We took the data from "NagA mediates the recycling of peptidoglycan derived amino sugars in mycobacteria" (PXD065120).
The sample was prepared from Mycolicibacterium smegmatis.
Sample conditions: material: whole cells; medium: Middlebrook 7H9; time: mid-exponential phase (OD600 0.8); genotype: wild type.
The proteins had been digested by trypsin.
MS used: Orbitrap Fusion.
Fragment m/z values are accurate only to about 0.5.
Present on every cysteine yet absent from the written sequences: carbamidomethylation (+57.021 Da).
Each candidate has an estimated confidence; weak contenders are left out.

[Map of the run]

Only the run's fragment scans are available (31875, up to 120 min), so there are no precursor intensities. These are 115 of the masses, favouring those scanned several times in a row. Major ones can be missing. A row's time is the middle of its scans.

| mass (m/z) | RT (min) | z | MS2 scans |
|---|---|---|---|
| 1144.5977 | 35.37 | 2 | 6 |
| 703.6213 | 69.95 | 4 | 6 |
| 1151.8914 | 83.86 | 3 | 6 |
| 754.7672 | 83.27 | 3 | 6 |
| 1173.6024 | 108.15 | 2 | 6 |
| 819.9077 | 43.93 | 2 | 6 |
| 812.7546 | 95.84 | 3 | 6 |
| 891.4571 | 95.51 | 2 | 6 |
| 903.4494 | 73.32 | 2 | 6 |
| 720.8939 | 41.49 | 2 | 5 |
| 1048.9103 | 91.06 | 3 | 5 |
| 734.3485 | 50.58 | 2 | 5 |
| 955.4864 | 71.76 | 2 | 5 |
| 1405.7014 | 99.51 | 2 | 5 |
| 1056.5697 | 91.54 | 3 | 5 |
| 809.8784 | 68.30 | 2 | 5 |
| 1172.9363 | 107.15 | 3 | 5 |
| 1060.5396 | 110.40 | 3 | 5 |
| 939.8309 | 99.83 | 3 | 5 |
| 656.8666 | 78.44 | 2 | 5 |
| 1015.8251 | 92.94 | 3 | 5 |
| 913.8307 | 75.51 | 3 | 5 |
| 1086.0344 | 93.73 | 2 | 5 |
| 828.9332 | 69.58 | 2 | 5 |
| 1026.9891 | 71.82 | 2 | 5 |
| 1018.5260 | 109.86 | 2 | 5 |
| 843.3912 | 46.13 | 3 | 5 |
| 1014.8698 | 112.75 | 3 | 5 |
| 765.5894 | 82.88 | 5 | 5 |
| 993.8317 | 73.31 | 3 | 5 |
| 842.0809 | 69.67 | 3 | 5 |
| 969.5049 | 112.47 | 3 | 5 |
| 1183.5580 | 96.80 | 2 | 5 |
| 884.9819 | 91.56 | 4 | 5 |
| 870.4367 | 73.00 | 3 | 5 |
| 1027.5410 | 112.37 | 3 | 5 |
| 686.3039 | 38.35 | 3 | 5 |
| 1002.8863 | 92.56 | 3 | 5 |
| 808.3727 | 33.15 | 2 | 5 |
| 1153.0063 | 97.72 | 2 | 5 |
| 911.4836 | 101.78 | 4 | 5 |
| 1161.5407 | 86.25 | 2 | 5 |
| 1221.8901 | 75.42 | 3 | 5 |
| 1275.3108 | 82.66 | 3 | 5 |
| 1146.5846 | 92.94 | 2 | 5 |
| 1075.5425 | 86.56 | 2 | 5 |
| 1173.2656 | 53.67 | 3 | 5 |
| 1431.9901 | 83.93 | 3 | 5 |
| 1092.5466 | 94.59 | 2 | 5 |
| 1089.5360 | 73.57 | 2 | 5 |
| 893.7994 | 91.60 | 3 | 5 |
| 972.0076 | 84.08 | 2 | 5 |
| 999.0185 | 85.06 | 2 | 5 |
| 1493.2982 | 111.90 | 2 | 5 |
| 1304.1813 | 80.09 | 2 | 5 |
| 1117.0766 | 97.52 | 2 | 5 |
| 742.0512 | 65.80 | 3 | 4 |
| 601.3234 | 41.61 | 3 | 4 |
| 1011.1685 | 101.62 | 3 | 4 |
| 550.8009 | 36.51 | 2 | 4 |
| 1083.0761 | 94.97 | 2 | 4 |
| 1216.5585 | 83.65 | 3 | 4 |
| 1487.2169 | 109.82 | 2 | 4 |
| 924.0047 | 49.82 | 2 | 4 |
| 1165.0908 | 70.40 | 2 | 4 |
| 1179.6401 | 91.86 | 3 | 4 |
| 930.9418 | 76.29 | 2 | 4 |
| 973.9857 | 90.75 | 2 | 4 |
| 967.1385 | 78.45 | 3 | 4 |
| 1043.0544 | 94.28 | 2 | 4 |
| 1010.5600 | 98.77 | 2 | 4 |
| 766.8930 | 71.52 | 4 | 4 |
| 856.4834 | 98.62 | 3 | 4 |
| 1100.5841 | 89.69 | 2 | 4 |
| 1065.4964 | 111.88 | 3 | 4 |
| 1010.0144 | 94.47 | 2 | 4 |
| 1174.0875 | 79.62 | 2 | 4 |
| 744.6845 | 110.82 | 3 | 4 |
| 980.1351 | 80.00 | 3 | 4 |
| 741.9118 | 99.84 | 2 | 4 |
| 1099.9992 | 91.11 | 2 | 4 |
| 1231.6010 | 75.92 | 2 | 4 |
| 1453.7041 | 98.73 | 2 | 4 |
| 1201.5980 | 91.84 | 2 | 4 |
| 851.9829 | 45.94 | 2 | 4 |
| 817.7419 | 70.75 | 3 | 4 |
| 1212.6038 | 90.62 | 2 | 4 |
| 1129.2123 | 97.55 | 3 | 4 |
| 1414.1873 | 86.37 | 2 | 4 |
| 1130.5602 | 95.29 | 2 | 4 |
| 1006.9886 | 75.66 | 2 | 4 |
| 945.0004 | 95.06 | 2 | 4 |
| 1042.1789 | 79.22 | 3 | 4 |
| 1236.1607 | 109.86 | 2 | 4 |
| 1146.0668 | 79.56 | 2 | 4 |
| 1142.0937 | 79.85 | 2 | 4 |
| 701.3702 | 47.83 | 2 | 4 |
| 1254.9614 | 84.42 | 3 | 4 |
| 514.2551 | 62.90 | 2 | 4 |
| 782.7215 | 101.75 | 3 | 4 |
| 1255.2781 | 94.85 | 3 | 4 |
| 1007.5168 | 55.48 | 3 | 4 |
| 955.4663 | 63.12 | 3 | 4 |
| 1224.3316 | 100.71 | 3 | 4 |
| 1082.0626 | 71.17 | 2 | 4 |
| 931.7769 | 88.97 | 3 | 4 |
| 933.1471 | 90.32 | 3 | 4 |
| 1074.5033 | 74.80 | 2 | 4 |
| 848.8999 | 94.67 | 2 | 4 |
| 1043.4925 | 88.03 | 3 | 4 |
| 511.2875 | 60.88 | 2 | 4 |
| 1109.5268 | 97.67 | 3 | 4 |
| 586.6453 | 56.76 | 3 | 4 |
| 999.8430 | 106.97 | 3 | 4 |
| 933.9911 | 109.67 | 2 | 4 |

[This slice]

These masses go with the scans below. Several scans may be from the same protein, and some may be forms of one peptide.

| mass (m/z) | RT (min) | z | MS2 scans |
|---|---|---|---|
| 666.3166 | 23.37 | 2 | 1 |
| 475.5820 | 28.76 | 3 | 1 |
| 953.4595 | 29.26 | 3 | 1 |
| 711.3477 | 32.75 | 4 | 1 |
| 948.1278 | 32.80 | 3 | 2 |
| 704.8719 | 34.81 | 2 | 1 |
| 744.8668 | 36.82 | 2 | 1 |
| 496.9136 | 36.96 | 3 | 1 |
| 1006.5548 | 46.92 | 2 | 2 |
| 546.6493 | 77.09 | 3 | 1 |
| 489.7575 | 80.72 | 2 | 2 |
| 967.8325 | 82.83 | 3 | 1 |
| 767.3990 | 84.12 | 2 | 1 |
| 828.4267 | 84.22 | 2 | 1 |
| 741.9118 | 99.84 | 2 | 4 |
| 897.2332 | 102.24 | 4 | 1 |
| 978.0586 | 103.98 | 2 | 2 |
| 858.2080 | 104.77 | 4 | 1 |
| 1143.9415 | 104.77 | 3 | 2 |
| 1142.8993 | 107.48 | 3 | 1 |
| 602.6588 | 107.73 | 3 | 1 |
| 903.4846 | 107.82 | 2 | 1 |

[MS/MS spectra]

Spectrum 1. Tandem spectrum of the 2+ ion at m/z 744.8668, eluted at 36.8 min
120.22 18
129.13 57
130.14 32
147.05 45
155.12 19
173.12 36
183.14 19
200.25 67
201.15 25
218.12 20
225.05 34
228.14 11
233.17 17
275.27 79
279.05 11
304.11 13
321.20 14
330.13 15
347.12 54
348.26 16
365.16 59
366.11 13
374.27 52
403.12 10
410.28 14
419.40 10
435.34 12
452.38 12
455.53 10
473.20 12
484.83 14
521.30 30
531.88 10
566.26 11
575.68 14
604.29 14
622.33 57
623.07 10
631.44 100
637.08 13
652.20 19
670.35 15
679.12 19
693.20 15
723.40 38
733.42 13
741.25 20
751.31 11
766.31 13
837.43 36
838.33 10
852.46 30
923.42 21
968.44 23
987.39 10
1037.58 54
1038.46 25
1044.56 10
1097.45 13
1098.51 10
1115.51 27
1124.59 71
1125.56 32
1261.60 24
Ions assigned: 147.05: y1 +K; 218.12: y2 +A; 275.27: y3 +G; 374.27: y4 +V; 521.30: y5 +F; 723.40: y7 +AM; 852.46: y8 +E; 923.42: y9 +A; 1037.58: y10 +N; 1124.59: y11 +S; 1261.60: y12 +H; 631.44: y12^2+; 228.14: b2 +NI; 365.16: b3 +H; 452.38: b4 +S; 566.26: b5 +N; 766.31: b7 +AE; 837.43: b8 +A; 419.40: b8^2+; 968.44: b9 +M; 484.83: b9^2+; 1115.51: b10 +F; 129.13: y1-H2O; 347.12: b3-H2O; 435.34: b4-NH3; 1097.45: b10-H2O; 200.25: a2; 120.22: imm F; 366.11: b3 iso1; 838.33: b8 iso1; 1038.46: y10 iso1; 1125.56: y11 iso1
Matches:
* NIHSNAEAMFVGAK | high, 99%
Protein: Putative ligase MSMEG_5435/MSMEI_5285 (MSMEG_5435, A0R3D6)

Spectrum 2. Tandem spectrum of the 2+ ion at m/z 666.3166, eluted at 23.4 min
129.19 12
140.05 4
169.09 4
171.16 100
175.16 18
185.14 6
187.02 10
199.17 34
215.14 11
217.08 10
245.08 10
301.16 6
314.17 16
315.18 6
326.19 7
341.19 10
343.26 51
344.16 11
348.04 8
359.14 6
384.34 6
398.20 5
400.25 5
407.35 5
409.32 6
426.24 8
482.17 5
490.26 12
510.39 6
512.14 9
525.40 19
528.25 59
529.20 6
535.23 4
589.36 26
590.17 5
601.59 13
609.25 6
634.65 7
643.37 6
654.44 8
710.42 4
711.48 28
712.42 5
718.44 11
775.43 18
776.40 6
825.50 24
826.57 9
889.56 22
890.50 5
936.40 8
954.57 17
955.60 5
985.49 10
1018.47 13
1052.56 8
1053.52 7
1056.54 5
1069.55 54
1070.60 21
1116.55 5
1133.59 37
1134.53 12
Ions assigned: 175.16: y1 +R; 343.26: y3 +PA; 490.26: y4 +M(+15.99); 589.36: y5 +V; 718.44: y6 +E; 775.43: y7 +G; 889.56: y8 +N; 1018.47: y9 +E; 1133.59: y10 +D; 199.17: b2 +VV; 314.17: b3 +D; 326.19: y3-NH3; 1116.55: y10-NH3; 426.24: b4-NH3; 825.50: b8-NH3; 1069.55: b10-NH3; 171.16: a2; 590.17: y5 iso1; 776.40: y7 iso1; 826.57: b8-NH3 iso1; 890.50: y8 iso1; 1070.60: b10-NH3 iso1; 1134.53: y10 iso1
Matches:
* VVDENGEVM(+15.99)PAR | high, 99%
Protein: Putative ligase MSMEG_5435/MSMEI_5285 (MSMEG_5435, A0R3D6)

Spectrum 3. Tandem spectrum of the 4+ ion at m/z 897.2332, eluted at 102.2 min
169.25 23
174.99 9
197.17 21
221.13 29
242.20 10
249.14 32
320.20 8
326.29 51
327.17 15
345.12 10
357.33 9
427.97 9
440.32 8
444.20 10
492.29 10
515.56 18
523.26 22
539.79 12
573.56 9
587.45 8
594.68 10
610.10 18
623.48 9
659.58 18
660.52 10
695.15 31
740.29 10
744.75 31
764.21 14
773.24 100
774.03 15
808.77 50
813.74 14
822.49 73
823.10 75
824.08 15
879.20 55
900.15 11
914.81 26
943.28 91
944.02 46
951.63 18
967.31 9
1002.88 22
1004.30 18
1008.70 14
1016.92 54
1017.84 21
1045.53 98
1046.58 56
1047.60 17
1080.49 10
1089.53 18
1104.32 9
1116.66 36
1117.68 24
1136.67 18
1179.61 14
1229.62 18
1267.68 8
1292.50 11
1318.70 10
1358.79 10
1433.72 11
Ions assigned: 174.99: y1 +R; 492.29: y3 +WM; 1045.53: y9; 523.26: y9^2+; 1116.66: y10 +A; 1229.62: y11 +I; 1358.79: y12 +E; 320.20: b7^2+; 951.63: b11; 1008.70: b12 +G; 573.56: b13^2+ +H; 659.58: b15^2+ +GD; 695.15: b16^2+ +A; 744.75: b17^2+ +V; 773.24: b18^2+ +G; 822.49: b19^2+ +V; 879.20: b20^2+ +L; 914.81: b21^2+ +A; 943.28: b22^2+ +G; 1016.92: b23^2+ +F; 1179.61: b26^2+ +PVE; 242.20: a2; 1046.58: y9 iso1; 1117.68: y10 iso1
Matches:
* RIAGGLAAAGIGHGDAVGVLAGFPVEIAPTAQGVWMR | high, 98%
Protein: Putative ligase MSMEG_5435/MSMEI_5285 (MSMEG_5435, A0R3D6)

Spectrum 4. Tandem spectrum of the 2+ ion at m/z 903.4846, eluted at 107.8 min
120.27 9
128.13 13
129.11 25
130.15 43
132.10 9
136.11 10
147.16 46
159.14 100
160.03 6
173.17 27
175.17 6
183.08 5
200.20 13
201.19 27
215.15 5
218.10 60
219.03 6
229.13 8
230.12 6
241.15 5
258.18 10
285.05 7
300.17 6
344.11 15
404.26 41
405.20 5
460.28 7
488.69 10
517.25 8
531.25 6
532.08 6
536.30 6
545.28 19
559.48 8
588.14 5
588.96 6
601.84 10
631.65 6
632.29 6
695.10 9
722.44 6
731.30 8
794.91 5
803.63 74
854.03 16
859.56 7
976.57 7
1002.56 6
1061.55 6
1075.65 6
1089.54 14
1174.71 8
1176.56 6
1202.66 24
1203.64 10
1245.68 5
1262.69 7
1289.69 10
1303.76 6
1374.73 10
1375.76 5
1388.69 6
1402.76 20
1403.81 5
Ions assigned: 147.16: y1 +K; 218.10: y2 +A; 404.26: y3 +W; 517.25: y4 +L; 1002.56: y8; 1262.69: y10 +FL; 803.63: y13^2+ +PMD; 854.03: y14^2+ +T; 201.19: b2 +VT; 1075.65: b9; 1176.56: b10 +T; 1289.69: b11 +L; 1402.76: b12 +L; 129.11: y1-H2O; 130.15: y1-NH3; 200.20: y2-H2O; 1245.68: y10-NH3; 183.08: b2-H2O; 173.17: a2; 1374.73: a12; 120.27: imm F; 159.14: imm W; 405.20: y3 iso1; 1403.81: b12 iso1
Matches:
* VTPMDFLRDTLLWAK | high, 99%
Protein: Putative ligase MSMEG_5435/MSMEI_5285 (MSMEG_5435, A0R3D6)

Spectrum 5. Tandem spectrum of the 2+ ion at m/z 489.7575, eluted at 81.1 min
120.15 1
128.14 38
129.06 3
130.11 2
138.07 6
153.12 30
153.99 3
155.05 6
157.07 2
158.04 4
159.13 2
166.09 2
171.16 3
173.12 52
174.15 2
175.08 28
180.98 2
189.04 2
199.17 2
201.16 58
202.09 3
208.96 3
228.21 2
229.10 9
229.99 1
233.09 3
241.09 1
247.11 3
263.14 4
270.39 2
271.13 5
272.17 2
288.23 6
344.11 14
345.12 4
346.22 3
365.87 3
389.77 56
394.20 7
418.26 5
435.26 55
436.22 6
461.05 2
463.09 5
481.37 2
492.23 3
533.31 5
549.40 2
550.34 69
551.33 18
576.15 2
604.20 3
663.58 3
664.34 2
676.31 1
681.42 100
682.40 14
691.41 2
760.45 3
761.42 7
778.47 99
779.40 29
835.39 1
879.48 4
Compared with scan 4, the neutral mass is about 827.45 Da lighter. Recurring here: scan 4's b2. Shifted by that mass, divided by the ion's charge: that scan's y8 to 175.08 (y1 here), y10 to 435.26 (y3 here), y13^2+ to 389.77 (y6^2+ here).
Ions assigned: 175.08: y1 +R; 288.23: y2 +L; 435.26: y3 +F; 550.34: y4 +D; 681.42: y5 +M; 778.47: y6 +P; 389.77: y6^2+; 879.48: y7 +T; 201.16: b2 +VT; 691.41: b6; 157.07: y1-H2O; 158.04: y1-NH3; 271.13: y2-NH3; 418.26: y3-NH3; 533.31: y4-NH3; 760.45: y6-H2O; 761.42: y6-NH3; 173.12: a2; 120.15: imm F; 436.22: y3 iso1; 551.33: y4 iso1; 682.40: y5 iso1; 779.40: y6 iso1
Matches:
* VTPMDFLR | high, 99%
Protein: Putative ligase MSMEG_5435/MSMEI_5285 (MSMEG_5435, A0R3D6)

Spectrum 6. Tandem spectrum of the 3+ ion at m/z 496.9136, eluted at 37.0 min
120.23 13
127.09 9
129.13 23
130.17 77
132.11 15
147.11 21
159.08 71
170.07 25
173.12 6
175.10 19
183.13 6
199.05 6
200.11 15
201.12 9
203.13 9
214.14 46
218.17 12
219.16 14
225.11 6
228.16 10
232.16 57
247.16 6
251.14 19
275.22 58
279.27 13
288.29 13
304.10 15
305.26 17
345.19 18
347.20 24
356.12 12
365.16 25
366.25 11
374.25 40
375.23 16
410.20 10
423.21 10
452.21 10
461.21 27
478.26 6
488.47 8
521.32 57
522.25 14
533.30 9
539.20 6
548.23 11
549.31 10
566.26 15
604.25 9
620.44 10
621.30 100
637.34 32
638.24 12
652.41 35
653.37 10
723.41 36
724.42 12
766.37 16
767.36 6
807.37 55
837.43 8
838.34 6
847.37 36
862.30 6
Same neutral mass as scan 1, at another charge and at about the same time. The peaks in common include scan 1's b7, b8, y1, y2, y3, y4, y5 and y7.
Ions assigned: 147.11: y1 +K; 218.17: y2 +A; 275.22: y3 +G; 374.25: y4 +V; 521.32: y5 +F; 652.41: y6 +M; 723.41: y7 +A; 228.16: b2 +NI; 365.16: b3 +H; 183.13: b3^2+; 452.21: b4 +S; 566.26: b5 +N; 637.34: b6 +A; 766.37: b7 +E; 837.43: b8 +A; 129.13: y1-H2O; 347.20: b3-H2O; 548.23: b5-H2O; 410.20: b8-H2O^2+; 200.11: a2 or y2-H2O; 120.23: imm F; 522.25: y5 iso1; 638.24: b6 iso1; 653.37: y6 iso1; 724.42: y7 iso1; 767.36: b7 iso1
Matches:
* NIHSNAEAMFVGAK | high, 99%
Protein: Putative ligase MSMEG_5435/MSMEI_5285 (MSMEG_5435, A0R3D6)

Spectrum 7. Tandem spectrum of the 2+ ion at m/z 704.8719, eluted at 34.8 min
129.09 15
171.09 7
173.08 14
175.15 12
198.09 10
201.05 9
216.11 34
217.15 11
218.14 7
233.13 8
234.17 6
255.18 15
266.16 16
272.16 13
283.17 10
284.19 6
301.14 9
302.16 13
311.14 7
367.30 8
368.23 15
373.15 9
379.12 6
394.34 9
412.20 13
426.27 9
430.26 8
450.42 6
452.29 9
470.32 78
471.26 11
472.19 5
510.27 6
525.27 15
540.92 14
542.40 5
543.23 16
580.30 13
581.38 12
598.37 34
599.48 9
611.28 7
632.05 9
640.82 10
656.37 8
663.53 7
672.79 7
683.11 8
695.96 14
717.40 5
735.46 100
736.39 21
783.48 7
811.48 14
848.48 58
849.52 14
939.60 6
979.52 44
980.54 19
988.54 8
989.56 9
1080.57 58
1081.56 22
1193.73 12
Ions assigned: 175.15: y1 +R; 272.16: y2 +P; 373.15: y3 +T; 470.32: y4 +P; 598.37: y5 +Q; 735.46: y6 +H; 368.23: y6^2+; 848.48: y7 +L; 979.52: y8 +M; 1080.57: y9 +T; 540.92: y9^2+; 1193.73: y10 +L; 640.82: y11^2+ +S; 129.09: b2 +GA; 216.11: b3 +S; 430.26: b5 +LT; 811.48: b8 +MLH; 939.60: b9 +Q; 255.18: y2-NH3; 452.29: y4-H2O; 580.30: y5-H2O; 717.40: y6-H2O; 632.05: y11-H2O^2+; 198.09: b3-H2O; 311.14: b4-H2O; 412.20: b5-H2O; 543.23: b6-H2O; 656.37: b7-H2O; 301.14: a4; 783.48: a8; 695.96: prec-H2O^2+; 471.26: y4 iso1; 599.48: y5 iso1; 736.39: y6 iso1; 849.52: y7 iso1; 980.54: y8 iso1; 1081.56: y9 iso1
Matches:
* GASLTMLHQPTPR | high, 99%
Protein: Putative ligase MSMEG_5435/MSMEI_5285 (MSMEG_5435, A0R3D6)

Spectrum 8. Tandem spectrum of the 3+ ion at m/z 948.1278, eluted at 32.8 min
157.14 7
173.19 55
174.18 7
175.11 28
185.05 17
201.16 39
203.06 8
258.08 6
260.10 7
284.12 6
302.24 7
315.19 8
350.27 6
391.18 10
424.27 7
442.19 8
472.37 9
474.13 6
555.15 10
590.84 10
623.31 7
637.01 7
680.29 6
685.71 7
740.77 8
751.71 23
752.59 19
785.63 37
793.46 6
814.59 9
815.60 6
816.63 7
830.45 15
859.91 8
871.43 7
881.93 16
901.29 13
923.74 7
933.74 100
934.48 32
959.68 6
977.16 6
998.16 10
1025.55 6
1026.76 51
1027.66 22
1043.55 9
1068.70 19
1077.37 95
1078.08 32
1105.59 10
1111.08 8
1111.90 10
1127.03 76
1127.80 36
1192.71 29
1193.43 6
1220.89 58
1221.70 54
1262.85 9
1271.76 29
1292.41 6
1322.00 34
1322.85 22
Ions assigned: 175.11: y1 +R; 816.63: y13^2+; 933.74: y15^2+ +PH; 998.16: y16^2+ +E; 1026.76: y17^2+ +G; 1077.37: y18^2+ +T; 1127.03: y19^2+ +V; 1220.89: y21^2+ +GM; 1322.00: y23^2+ +TT; 201.16: b2 +TV; 302.24: b3 +T; 157.14: y1-H2O; 424.27: y3-NH3; 284.12: b3-H2O; 442.19: b5-H2O; 830.45: b9-H2O; 173.19: a2; 751.71: y19^3+ or y12^2+
Matches:
* TVTTGMVTGEPHEPVRHTWGEVHER | fairly high, 90%
Protein: Putative ligase MSMEG_5435/MSMEI_5285 (MSMEG_5435, A0R3D6)

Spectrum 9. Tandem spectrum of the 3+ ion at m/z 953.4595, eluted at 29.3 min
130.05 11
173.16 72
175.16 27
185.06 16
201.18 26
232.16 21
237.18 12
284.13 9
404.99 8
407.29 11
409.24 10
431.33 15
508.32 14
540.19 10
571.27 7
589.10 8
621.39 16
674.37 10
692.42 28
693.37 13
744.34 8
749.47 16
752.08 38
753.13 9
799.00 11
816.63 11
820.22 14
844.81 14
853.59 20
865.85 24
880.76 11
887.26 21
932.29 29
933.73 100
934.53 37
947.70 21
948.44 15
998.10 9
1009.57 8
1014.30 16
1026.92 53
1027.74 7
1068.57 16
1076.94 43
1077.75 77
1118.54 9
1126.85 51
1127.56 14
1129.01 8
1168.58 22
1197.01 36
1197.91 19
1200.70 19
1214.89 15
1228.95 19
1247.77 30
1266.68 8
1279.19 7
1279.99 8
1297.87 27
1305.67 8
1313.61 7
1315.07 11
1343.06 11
Against scan 8, this peptide measures about 16.00 Da heavier. Recurring here: scan 8's b2, y1, y13^2+, y15^2+, y16^2+, y17^2+, y18^2+ and y19^2+. Shifted by that mass, divided by the ion's charge: that scan's y21^2+ to 1228.95.
Ions assigned: 175.16: y1 +R; 540.19: y4 +VHE; 752.08: y12^2+; 816.63: y13^2+ +E; 933.73: y15^2+ +PH; 998.10: y16^2+ +E; 1026.92: y17^2+ +G; 1076.94: y18^2+ +T; 1126.85: y19^2+ +V; 1228.95: y21^2+ +GM(+15.99); 1279.19: y22^2+ +T; 201.18: b2 +TV; 1343.06: b24^2+; 284.13: b3-H2O; 589.10: b6-H2O; 173.16: a2; 947.70: prec-H2O^3+
Matches:
* TVTTGM(+15.99)VTGEPHEPVRHTWGEVHER | high, 99%
Protein: Putative ligase MSMEG_5435/MSMEI_5285 (MSMEG_5435, A0R3D6)

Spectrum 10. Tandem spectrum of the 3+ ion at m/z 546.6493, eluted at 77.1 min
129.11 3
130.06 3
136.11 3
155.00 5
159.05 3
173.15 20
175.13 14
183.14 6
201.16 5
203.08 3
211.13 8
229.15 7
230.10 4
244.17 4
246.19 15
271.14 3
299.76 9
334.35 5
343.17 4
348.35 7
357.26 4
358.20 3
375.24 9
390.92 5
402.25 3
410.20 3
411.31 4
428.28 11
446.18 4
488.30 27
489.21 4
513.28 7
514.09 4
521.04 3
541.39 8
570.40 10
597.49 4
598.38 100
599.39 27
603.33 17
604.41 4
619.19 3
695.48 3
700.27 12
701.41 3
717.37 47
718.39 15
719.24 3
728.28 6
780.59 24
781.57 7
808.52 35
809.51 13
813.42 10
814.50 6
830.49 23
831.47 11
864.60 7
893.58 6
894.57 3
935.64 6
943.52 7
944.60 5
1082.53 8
Ions assigned: 175.13: y1 +R; 246.19: y2 +A; 375.24: y3 +E; 488.30: y4 +L; 603.33: y5 +D; 717.37: y6 +N; 830.49: y7 +L; 943.52: y8 +L; 521.04: y9^2+ +P; 428.28: b4; 541.39: b5 +L; 598.38: b6 +G; 299.76: b6^2+; 695.48: b7 +P; 348.35: b7^2+; 808.52: b8 +L; 229.15: y2-NH3; 357.26: y3-H2O; 700.27: y6-NH3; 813.42: y7-NH3; 411.31: b4-NH3; 129.11: a1; 570.40: a6; 489.21: y4 iso1; 599.39: b6 iso1; 604.41: y5 iso1; 701.41: y6-NH3 iso1; 718.39: y6 iso1; 809.51: b8 iso1; 814.50: y7-NH3 iso1; 831.47: y7 iso1; 944.60: y8 iso1
Matches:
* RLASLGPLLNDLEAR | high, 99%
Protein: Putative ligase MSMEG_5435/MSMEI_5285 (MSMEG_5435, A0R3D6)

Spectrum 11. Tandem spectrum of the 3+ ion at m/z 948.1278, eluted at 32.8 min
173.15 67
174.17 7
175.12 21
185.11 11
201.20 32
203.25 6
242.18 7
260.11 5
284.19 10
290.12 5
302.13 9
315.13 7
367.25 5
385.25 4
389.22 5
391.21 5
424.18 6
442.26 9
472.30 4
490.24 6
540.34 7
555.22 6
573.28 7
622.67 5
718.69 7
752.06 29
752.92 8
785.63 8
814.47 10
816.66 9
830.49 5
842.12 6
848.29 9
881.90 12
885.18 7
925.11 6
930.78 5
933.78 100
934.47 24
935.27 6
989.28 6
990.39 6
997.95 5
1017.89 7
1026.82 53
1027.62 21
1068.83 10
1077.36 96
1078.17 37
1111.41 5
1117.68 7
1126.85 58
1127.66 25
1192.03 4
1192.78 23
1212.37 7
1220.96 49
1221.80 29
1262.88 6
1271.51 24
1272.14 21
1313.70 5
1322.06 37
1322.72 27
The same precursor as scan 8 and at about the same time. The peaks in common include scan 8's y13^2+, y15^2+, y16^2+, y17^2+, y18^2+, y19^2+, y21^2+ and y23^2+.
Ions assigned: 175.12: y1 +R; 540.34: y4 +VHE; 752.06: y12^2+; 816.66: y13^2+ +E; 885.18: y14^2+ +H; 933.78: y15^2+ +P; 997.95: y16^2+ +E; 1026.82: y17^2+ +G; 1077.36: y18^2+ +T; 1126.85: y19^2+ +V; 1192.03: y20^2+ +M; 1220.96: y21^2+ +G; 814.47: y21^3+; 1271.51: y22^2+ +T; 1322.06: y23^2+ +T; 201.20: b2 +TV; 302.13: b3 +T; 848.29: b9; 424.18: y3-NH3; 1117.68: y19-H2O^2+; 284.19: b3-H2O; 385.25: b4-H2O; 442.26: b5-H2O; 573.28: b6-H2O; 830.49: b9-H2O; 1322.72: b13-H2O; 173.15: a2
Matches:
* TVTTGMVTGEPHEPVRHTWGEVHER | high, 99%
Protein: Putative ligase MSMEG_5435/MSMEI_5285 (MSMEG_5435, A0R3D6)

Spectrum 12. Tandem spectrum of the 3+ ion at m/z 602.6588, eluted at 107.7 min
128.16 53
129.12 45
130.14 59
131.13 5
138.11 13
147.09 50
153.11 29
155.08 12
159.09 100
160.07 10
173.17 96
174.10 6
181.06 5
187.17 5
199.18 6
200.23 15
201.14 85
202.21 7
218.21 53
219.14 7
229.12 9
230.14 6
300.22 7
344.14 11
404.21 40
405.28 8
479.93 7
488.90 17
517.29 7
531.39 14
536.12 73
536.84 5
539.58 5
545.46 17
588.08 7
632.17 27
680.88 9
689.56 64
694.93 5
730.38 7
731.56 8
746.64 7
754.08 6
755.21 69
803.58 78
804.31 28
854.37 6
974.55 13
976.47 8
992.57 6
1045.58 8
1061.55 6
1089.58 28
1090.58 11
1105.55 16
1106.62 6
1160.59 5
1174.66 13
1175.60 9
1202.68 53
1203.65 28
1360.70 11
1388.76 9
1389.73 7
The same neutral mass as scan 4, in a different charge state and at about the same time. Shared peaks include that scan's b2, y1, y2, y3, y4 and y13^2+.
Ions assigned: 147.09: y1 +K; 218.21: y2 +A; 404.21: y3 +W; 517.29: y4 +L; 731.56: y6 +TL; 632.17: y10^2+; 689.56: y11^2+ +D; 755.21: y12^2+ +M; 803.58: y13^2+ +P; 536.12: y13^3+; 201.14: b2 +VT; 804.31: b7; 1360.70: y11-NH3; 173.17: a2; 159.09: imm W; 405.28: y3 iso1
Matches:
* VTPMDFLRDTLLWAK | high, 99%
Protein: Putative ligase MSMEG_5435/MSMEI_5285 (MSMEG_5435, A0R3D6)

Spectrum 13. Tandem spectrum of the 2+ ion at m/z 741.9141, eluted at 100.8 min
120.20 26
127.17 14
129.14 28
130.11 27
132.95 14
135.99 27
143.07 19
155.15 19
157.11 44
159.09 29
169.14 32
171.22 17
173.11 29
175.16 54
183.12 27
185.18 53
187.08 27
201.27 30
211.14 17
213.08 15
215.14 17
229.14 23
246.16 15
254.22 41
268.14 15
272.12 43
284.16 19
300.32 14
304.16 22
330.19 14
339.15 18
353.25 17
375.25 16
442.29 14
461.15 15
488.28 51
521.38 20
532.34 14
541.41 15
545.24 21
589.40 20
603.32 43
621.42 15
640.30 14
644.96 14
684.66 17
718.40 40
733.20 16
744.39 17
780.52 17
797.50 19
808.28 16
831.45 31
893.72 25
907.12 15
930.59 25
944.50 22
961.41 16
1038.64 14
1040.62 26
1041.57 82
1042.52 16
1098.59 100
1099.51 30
Relative to scan 10, the neutral mass is about 155.11 Da lighter. Shared peaks include that scan's y1, y2, y3, y4 and y5.
Ions assigned: 175.16: y1 +R; 246.16: y2 +A; 375.25: y3 +E; 488.28: y4 +L; 603.32: y5 +D; 718.40: y6 +N(+0.98); 831.45: y7 +L; 944.50: y8 +L; 1041.57: y9 +P; 1098.59: y10 +G; 185.18: b2 +LA; 272.12: b3 +S; 442.29: b5 +LG; 229.14: y2-NH3; 254.22: b3-H2O; 157.11: a2; 521.38: b6-H2O or y9^2+; 733.20: prec-H2O^2+; 1042.52: y9 iso1; 1099.51: y10 iso1
Matches:
* LASLGPLLN(+0.98)DLEAR | high, 99%
Protein: Putative ligase MSMEG_5435/MSMEI_5285 (MSMEG_5435, A0R3D6)

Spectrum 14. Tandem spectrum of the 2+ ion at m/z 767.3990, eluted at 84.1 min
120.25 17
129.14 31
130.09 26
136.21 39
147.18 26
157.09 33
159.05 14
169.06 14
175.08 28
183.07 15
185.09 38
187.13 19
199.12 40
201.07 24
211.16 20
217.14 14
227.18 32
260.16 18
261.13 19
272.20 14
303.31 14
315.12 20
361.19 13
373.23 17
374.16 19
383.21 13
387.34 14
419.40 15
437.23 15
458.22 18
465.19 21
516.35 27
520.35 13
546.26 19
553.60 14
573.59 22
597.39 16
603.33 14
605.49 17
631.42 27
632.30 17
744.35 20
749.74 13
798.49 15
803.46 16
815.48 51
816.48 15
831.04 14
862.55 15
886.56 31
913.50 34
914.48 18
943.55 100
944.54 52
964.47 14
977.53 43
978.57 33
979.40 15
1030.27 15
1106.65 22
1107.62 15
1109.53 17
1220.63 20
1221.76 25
Ions assigned: 175.08: y1 +R; 387.34: y3 +VL; 516.35: y4 +E; 631.42: y5 +D; 744.35: y6 +L; 815.48: y7 +A; 886.56: y8 +A; 943.55: y9 +G; 1106.65: y10 +Y; 1220.63: y11 +N; 185.09: b2 +LA; 798.49: y7-NH3; 157.09: a2 or y1-H2O; 136.21: imm Y; 816.48: y7 iso1; 944.54: y9 iso1; 1107.62: y10 iso1
Matches:
* LAENYGAALDEVLR | high, 99%
Protein: Large ribosomal subunit protein uL1 (rplA, A0QS46)

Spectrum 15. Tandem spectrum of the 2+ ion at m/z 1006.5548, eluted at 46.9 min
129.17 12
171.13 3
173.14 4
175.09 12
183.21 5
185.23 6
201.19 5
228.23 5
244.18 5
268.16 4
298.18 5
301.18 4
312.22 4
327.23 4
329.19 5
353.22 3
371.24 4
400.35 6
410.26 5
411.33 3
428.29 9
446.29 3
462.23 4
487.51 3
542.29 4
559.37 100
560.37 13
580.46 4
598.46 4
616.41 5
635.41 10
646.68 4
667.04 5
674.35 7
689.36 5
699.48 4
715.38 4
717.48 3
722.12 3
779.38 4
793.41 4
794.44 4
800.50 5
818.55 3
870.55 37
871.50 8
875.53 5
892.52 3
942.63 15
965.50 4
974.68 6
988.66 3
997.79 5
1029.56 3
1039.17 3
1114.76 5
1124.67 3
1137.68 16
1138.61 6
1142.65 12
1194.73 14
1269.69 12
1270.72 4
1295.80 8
Ions assigned: 175.09: y1 +R; 462.23: y4 +SVT; 559.37: y5 +P; 674.35: y6 +D; 870.55: y8 +PV; 1137.68: y11 +PGI; 1194.73: y12 +G; 1295.80: y13 +T; 942.63: y19^2+; 228.23: b2 +KV; 329.19: b3 +T; 428.29: b4 +V; 616.41: b6 +ST; 717.48: b7 +T; 818.55: b8 +T; 875.53: b9 +G; 1029.56: b11 +PG; 1142.65: b12 +I; 542.29: y5-NH3; 965.50: y9-H2O; 312.22: b3-NH3; 410.26: b4-H2O; 598.46: b6-H2O; 699.48: b7-H2O; 800.50: b8-H2O; 1124.67: b12-H2O; 301.18: a3; 400.35: a4; 560.37: y5 iso1; 871.50: y8 iso1; 1138.61: y11 iso1
Matches:
* KVTVSTTTGPGIPVDPSVTR | high, 99%
Protein: Large ribosomal subunit protein uL1 (rplA, A0QS46)

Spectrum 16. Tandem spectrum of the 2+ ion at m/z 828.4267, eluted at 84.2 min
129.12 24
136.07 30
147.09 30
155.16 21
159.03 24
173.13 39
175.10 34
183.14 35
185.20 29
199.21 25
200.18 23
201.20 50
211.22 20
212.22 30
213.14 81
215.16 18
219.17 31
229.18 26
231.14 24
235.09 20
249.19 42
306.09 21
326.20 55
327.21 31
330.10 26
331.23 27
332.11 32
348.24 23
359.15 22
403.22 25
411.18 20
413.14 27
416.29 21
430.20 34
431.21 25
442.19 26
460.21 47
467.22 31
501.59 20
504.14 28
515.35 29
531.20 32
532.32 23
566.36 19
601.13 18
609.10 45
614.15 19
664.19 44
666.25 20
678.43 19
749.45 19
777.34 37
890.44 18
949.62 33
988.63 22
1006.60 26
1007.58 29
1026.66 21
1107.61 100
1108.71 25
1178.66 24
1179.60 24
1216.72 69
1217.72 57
Ions assigned: 147.09: y1 +K; 331.23: y3 +LA; 515.35: y5 +AL; 678.43: y6 +Y; 749.45: y7 +A; 1107.61: y10 +PNF; 1178.66: y11 +A; 159.03: b2 +GT; 306.09: b3 +M(+15.99); 129.12: y1-H2O; 460.21: b5-H2O; 531.20: b6-H2O; 890.44: b9-NH3; 136.07: imm Y; 1108.71: y10 iso1
Matches:
* GTM(+15.99)TAAPNFAYALLAK | high, 99%
Protein: Putative ligase MSMEG_5435/MSMEI_5285 (MSMEG_5435, A0R3D6)

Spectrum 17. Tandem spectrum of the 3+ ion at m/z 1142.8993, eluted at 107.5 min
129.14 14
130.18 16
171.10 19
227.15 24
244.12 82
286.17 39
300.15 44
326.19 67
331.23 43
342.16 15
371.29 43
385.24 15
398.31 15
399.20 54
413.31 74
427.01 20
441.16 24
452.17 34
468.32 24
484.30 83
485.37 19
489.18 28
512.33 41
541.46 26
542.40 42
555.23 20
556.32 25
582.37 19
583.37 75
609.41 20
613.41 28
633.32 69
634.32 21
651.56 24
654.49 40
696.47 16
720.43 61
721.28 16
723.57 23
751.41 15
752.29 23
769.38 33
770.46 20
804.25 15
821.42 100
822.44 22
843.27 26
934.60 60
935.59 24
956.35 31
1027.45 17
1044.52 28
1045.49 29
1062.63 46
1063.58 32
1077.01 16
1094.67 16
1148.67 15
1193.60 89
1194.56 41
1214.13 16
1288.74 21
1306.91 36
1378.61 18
Ions assigned: 244.12: y2 +PK; 331.23: y3 +S; 489.18: y5 +TG; 633.32: y7 +GS; 720.43: y8 +S; 821.42: y9 +T; 934.60: y10 +L; 1062.63: y11 +Q; 1193.60: y12 +M; 1306.91: y13 +L; 171.10: b2 +VA; 286.17: b3 +D; 399.20: b4 +L; 512.33: b5 +L; 583.37: b6 +A; 654.49: b7 +A; 769.38: b8 +D; 385.24: b8^2+; 1094.67: b11 +PID; 129.14: y1-H2O; 130.18: y1-NH3; 227.15: y2-NH3; 1044.52: y11-H2O; 1045.49: y11-NH3; 1288.74: y13-H2O; 751.41: b8-H2O; 634.32: y7 iso1; 721.28: y8 iso1; 770.46: b8 iso1; 822.44: y9 iso1; 935.59: y10 iso1; 1063.58: y11 iso1; 1194.56: y12 iso1
Matches:
* VADLLAADPIDPVETGEDDLALMQLTSGSTGSPK | high, 99%
Protein: Putative ligase MSMEG_5435/MSMEI_5285 (MSMEG_5435, A0R3D6)

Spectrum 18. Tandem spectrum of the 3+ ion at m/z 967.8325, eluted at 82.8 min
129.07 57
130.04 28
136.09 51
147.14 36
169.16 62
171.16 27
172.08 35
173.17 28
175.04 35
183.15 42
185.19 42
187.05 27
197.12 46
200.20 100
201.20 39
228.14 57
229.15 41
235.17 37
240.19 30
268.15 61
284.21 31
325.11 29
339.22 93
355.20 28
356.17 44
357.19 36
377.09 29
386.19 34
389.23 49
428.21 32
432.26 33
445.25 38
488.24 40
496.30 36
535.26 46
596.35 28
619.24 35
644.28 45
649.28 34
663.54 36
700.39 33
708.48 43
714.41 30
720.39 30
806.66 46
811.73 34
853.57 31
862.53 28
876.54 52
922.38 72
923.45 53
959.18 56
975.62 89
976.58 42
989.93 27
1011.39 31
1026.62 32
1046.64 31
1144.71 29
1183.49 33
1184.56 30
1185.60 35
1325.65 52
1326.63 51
Ions assigned: 147.14: y1 +K; 389.23: y3 +IE; 876.54: y8; 975.62: y9 +V; 171.16: b2 +VA; 488.24: b5 +VFA; 644.28: b7 +VG; 129.07: y1-H2O; 714.41: y6-H2O; 976.58: y9 iso1
Matches:
* VAVFAVGEKAEQAQAAGADIVGSDDLIEK | fairly high, 90%
Protein: Large ribosomal subunit protein uL1 (rplA, A0QS46)

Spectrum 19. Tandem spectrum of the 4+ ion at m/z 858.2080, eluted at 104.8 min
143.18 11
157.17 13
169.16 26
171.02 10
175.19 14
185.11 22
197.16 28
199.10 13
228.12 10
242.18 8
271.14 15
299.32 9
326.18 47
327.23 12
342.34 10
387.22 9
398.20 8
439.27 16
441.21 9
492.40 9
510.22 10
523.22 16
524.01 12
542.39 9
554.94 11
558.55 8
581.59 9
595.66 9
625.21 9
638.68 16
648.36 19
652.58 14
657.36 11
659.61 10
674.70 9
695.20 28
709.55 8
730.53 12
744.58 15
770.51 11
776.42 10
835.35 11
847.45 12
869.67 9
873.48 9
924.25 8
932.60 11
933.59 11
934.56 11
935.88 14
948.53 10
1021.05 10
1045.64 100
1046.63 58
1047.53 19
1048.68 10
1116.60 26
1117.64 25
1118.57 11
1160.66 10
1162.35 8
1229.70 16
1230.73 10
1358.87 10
Compared with scan 3, the neutral mass is about 156.10 Da lighter. The peaks in common include that scan's y1, y3, y9, y10, y11 and y12. Moved by the same mass, divided by the ion's charge: that scan's b15^2+ to 581.59 (b14^2+ here), b18^2+ to 695.20 (b17^2+ here), b19^2+ to 744.58 (b18^2+ here).
Ions assigned: 175.19: y1 +R; 492.40: y3 +WM; 648.36: y5 +GV; 776.42: y6 +Q; 847.45: y7 +A; 948.53: y8 +T; 1045.64: y9 +P; 1116.60: y10 +A; 1229.70: y11 +I; 1358.87: y12 +E; 185.11: b2 +IA; 242.18: b3 +G; 299.32: b4 +G; 398.20: b10^2+; 581.59: b14^2+; 695.20: b17^2+ +AVG; 744.58: b18^2+ +V; 157.17: a2 or y1-H2O; 1230.73: y11 iso1
Matches:
* IAGGLAAAGIGHGDAVGVLAGFPVEIAPTAQGVWMR | high, 99%
Protein: Putative ligase MSMEG_5435/MSMEI_5285 (MSMEG_5435, A0R3D6)

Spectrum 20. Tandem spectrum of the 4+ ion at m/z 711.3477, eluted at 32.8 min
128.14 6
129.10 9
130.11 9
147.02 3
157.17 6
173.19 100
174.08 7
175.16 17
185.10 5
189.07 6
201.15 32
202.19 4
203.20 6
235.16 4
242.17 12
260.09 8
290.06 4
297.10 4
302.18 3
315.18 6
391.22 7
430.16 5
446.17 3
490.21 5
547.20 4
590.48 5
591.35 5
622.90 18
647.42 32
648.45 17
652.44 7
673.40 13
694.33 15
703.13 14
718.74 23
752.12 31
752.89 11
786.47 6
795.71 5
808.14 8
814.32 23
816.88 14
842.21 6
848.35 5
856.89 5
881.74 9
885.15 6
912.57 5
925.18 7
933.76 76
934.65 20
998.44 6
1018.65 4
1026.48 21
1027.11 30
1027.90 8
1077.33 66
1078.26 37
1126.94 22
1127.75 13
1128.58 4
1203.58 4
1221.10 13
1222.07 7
The same neutral mass as scan 8, in a different charge state and at about the same time. Recurring here: that scan's b2, b3, y1, y13^2+, y15^2+, y17^2+, y18^2+ and y19^2+.
Ions assigned: 175.16: y1 +R; 912.57: y7; 752.12: y12^2+; 816.88: y13^2+ +E; 885.15: y14^2+ +H; 590.48: y14^3+; 933.76: y15^2+ +P; 622.90: y15^3+; 1026.48: y17^2+ +GE; 1077.33: y18^2+ +T; 718.74: y18^3+; 1126.94: y19^2+ +V; 814.32: y21^3+ +GM; 881.74: y23^3+ +TT; 201.15: b2 +TV; 302.18: b3 +T; 848.35: b9; 157.17: y1-H2O; 173.19: a2
Matches:
* TVTTGMVTGEPHEPVRHTWGEVHER | high, 99%
Protein: Putative ligase MSMEG_5435/MSMEI_5285 (MSMEG_5435, A0R3D6)

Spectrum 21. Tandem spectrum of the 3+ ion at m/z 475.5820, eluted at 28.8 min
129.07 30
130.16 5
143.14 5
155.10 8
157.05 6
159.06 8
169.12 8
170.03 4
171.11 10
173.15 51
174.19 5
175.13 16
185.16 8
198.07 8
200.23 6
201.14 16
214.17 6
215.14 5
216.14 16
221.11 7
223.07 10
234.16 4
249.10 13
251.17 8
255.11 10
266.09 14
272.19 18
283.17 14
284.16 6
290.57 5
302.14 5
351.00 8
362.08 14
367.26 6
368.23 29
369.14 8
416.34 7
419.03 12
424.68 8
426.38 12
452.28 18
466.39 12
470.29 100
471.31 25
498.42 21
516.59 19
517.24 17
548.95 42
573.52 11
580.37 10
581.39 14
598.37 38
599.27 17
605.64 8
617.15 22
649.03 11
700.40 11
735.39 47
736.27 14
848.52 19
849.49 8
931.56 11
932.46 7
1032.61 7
Against scan 7, the neutral mass is about 15.99 Da heavier. Recurring here: scan 7's b3, y1, y2, y4, y5, y6, y6^2+ and y7. Moved by the same mass, divided by the ion's charge: scan 7's y9^2+ to 548.95, y11^2+ to 649.03.
Ions assigned: 175.13: y1 +R; 272.19: y2 +P; 470.29: y4 +PT; 598.37: y5 +Q; 735.39: y6 +H; 368.23: y6^2+; 848.52: y7 +L; 424.68: y7^2+; 498.42: y8^2+ +M(+15.99); 548.95: y9^2+ +T; 605.64: y10^2+ +L; 649.03: y11^2+ +S; 129.07: b2 +GA; 216.14: b3 +S; 157.05: y1-H2O; 452.28: y4-H2O; 580.37: y5-H2O; 198.07: b3-H2O; 471.31: y4 iso1; 599.27: y5 iso1; 736.27: y6 iso1; 849.49: y7 iso1
Matches:
* GASLTM(+15.99)LHQPTPR | high, 99%
Protein: Putative ligase MSMEG_5435/MSMEI_5285 (MSMEG_5435, A0R3D6)

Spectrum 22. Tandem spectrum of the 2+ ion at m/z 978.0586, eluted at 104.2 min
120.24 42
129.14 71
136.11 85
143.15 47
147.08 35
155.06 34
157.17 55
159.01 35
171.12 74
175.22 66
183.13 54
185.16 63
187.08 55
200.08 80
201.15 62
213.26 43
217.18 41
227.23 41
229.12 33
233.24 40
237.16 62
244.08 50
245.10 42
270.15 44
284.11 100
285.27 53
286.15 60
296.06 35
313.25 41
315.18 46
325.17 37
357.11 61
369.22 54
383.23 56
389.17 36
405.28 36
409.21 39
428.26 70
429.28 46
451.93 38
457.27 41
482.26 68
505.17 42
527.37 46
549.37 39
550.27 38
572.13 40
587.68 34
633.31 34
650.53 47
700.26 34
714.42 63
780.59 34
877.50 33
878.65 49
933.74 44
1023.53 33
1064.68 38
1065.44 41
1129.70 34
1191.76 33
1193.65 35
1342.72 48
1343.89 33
Ions assigned: 147.08: y1 +K; 405.28: y3 +EE; 714.42: y6 +PVL; 1342.72: y12; 171.12: b2 +AV; 284.11: b3 +I; 129.14: y1-H2O; 143.15: a2; 120.24: imm F; 1343.89: y12 iso1
Matches:
* AVIISEPFLVATPVLEEK | fairly high, 90%
Protein: Putative ligase MSMEG_5435/MSMEI_5285 (MSMEG_5435, A0R3D6)

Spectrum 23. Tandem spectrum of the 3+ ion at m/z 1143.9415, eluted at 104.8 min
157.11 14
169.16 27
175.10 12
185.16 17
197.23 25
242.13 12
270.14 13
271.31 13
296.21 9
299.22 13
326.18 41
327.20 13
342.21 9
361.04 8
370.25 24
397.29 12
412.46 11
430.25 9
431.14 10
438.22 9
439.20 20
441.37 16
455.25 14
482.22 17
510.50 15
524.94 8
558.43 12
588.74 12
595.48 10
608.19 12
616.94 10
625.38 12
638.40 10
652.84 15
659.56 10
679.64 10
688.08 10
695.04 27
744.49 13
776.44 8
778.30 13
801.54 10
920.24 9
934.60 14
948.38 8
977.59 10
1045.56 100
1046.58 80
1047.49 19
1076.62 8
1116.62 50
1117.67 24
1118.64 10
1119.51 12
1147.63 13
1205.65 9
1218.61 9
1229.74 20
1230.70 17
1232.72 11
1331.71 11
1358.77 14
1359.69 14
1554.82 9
Same neutral mass as scan 19, at another charge and at about the same time. Recurring here: scan 19's b18^2+, y1, y6, y8, y9, y10, y11 and y12.
Ions assigned: 175.10: y1 +R; 296.21: y4^2+ +VWM; 776.44: y6 +QG; 948.38: y8 +TA; 1045.56: y9 +P; 1116.62: y10 +A; 1229.74: y11 +I; 1358.77: y12 +E; 1554.82: y14 +PV; 185.16: b2 +IA; 242.13: b3 +G; 299.22: b4 +G; 625.38: b8; 1232.72: b15; 616.94: b15^2+; 1331.71: b16 +V; 695.04: b17^2+ +G; 744.49: b18^2+ +V; 157.11: y1-H2O or a2; 1117.67: y10 iso1; 1230.70: y11 iso1; 1359.69: y12 iso1
Matches:
* IAGGLAAAGIGHGDAVGVLAGFPVEIAPTAQGVWMR | high, 98%
Protein: Putative ligase MSMEG_5435/MSMEI_5285 (MSMEG_5435, A0R3D6)

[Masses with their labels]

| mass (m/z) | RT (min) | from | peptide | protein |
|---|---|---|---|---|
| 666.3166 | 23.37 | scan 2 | VVDENGEVM(+15.99)PAR | MSMEG_5435 |
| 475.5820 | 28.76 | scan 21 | GASLTM(+15.99)LHQPTPR | MSMEG_5435 |
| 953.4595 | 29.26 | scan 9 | TVTTGM(+15.99)VTGEPHEPVRHTWGEVHER | MSMEG_5435 |
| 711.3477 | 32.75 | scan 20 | TVTTGMVTGEPHEPVRHTWGEVHER | MSMEG_5435 |
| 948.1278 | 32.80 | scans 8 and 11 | TVTTGMVTGEPHEPVRHTWGEVHER | MSMEG_5435 |
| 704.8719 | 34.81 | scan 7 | GASLTMLHQPTPR | MSMEG_5435 |
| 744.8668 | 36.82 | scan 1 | NIHSNAEAMFVGAK | MSMEG_5435 |
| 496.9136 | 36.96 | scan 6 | NIHSNAEAMFVGAK | MSMEG_5435 |
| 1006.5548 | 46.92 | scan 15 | KVTVSTTTGPGIPVDPSVTR | rplA |
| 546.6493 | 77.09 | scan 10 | RLASLGPLLNDLEAR | MSMEG_5435 |
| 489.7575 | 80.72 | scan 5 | VTPMDFLR | MSMEG_5435 |
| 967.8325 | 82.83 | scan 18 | VAVFAVGEKAEQAQAAGADIVGSDDLIEK | rplA |
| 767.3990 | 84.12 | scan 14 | LAENYGAALDEVLR | rplA |
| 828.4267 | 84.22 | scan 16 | GTM(+15.99)TAAPNFAYALLAK | MSMEG_5435 |
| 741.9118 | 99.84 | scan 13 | LASLGPLLN(+0.98)DLEAR | MSMEG_5435 |
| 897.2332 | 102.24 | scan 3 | RIAGGLAAAGIGHGDAVGVLAGFPVEIAPTAQGVWMR | MSMEG_5435 |
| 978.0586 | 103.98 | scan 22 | AVIISEPFLVATPVLEEK | MSMEG_5435 |
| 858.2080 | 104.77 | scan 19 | IAGGLAAAGIGHGDAVGVLAGFPVEIAPTAQGVWMR | MSMEG_5435 |
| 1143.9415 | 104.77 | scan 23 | IAGGLAAAGIGHGDAVGVLAGFPVEIAPTAQGVWMR | MSMEG_5435 |
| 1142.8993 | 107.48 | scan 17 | VADLLAADPIDPVETGEDDLALMQLTSGSTGSPK | MSMEG_5435 |
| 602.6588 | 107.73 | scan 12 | VTPMDFLRDTLLWAK | MSMEG_5435 |
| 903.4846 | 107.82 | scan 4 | VTPMDFLRDTLLWAK | MSMEG_5435 |

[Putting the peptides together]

- Scans 1, 2, 3, 4, 5, 6, 7, 8, 9, 10, 11, 12, 13, 16, 17, 19, 20, 21, 22 and 23: 13 peptides of Putative ligase MSMEG_5435/MSMEI_5285 (MSMEG_5435, A0R3D6). These scans cover residues 14-38, 41-90, 111-128, 135-168, 176-189, 226-240, 247-262 and 358-384 of its 545 residues.
- Scans 14, 15 and 18: 3 peptides of Large ribosomal subunit protein uL1 (rplA, A0QS46). These scans cover residues 75-103, 185-198 and 211-230 of its 235 residues.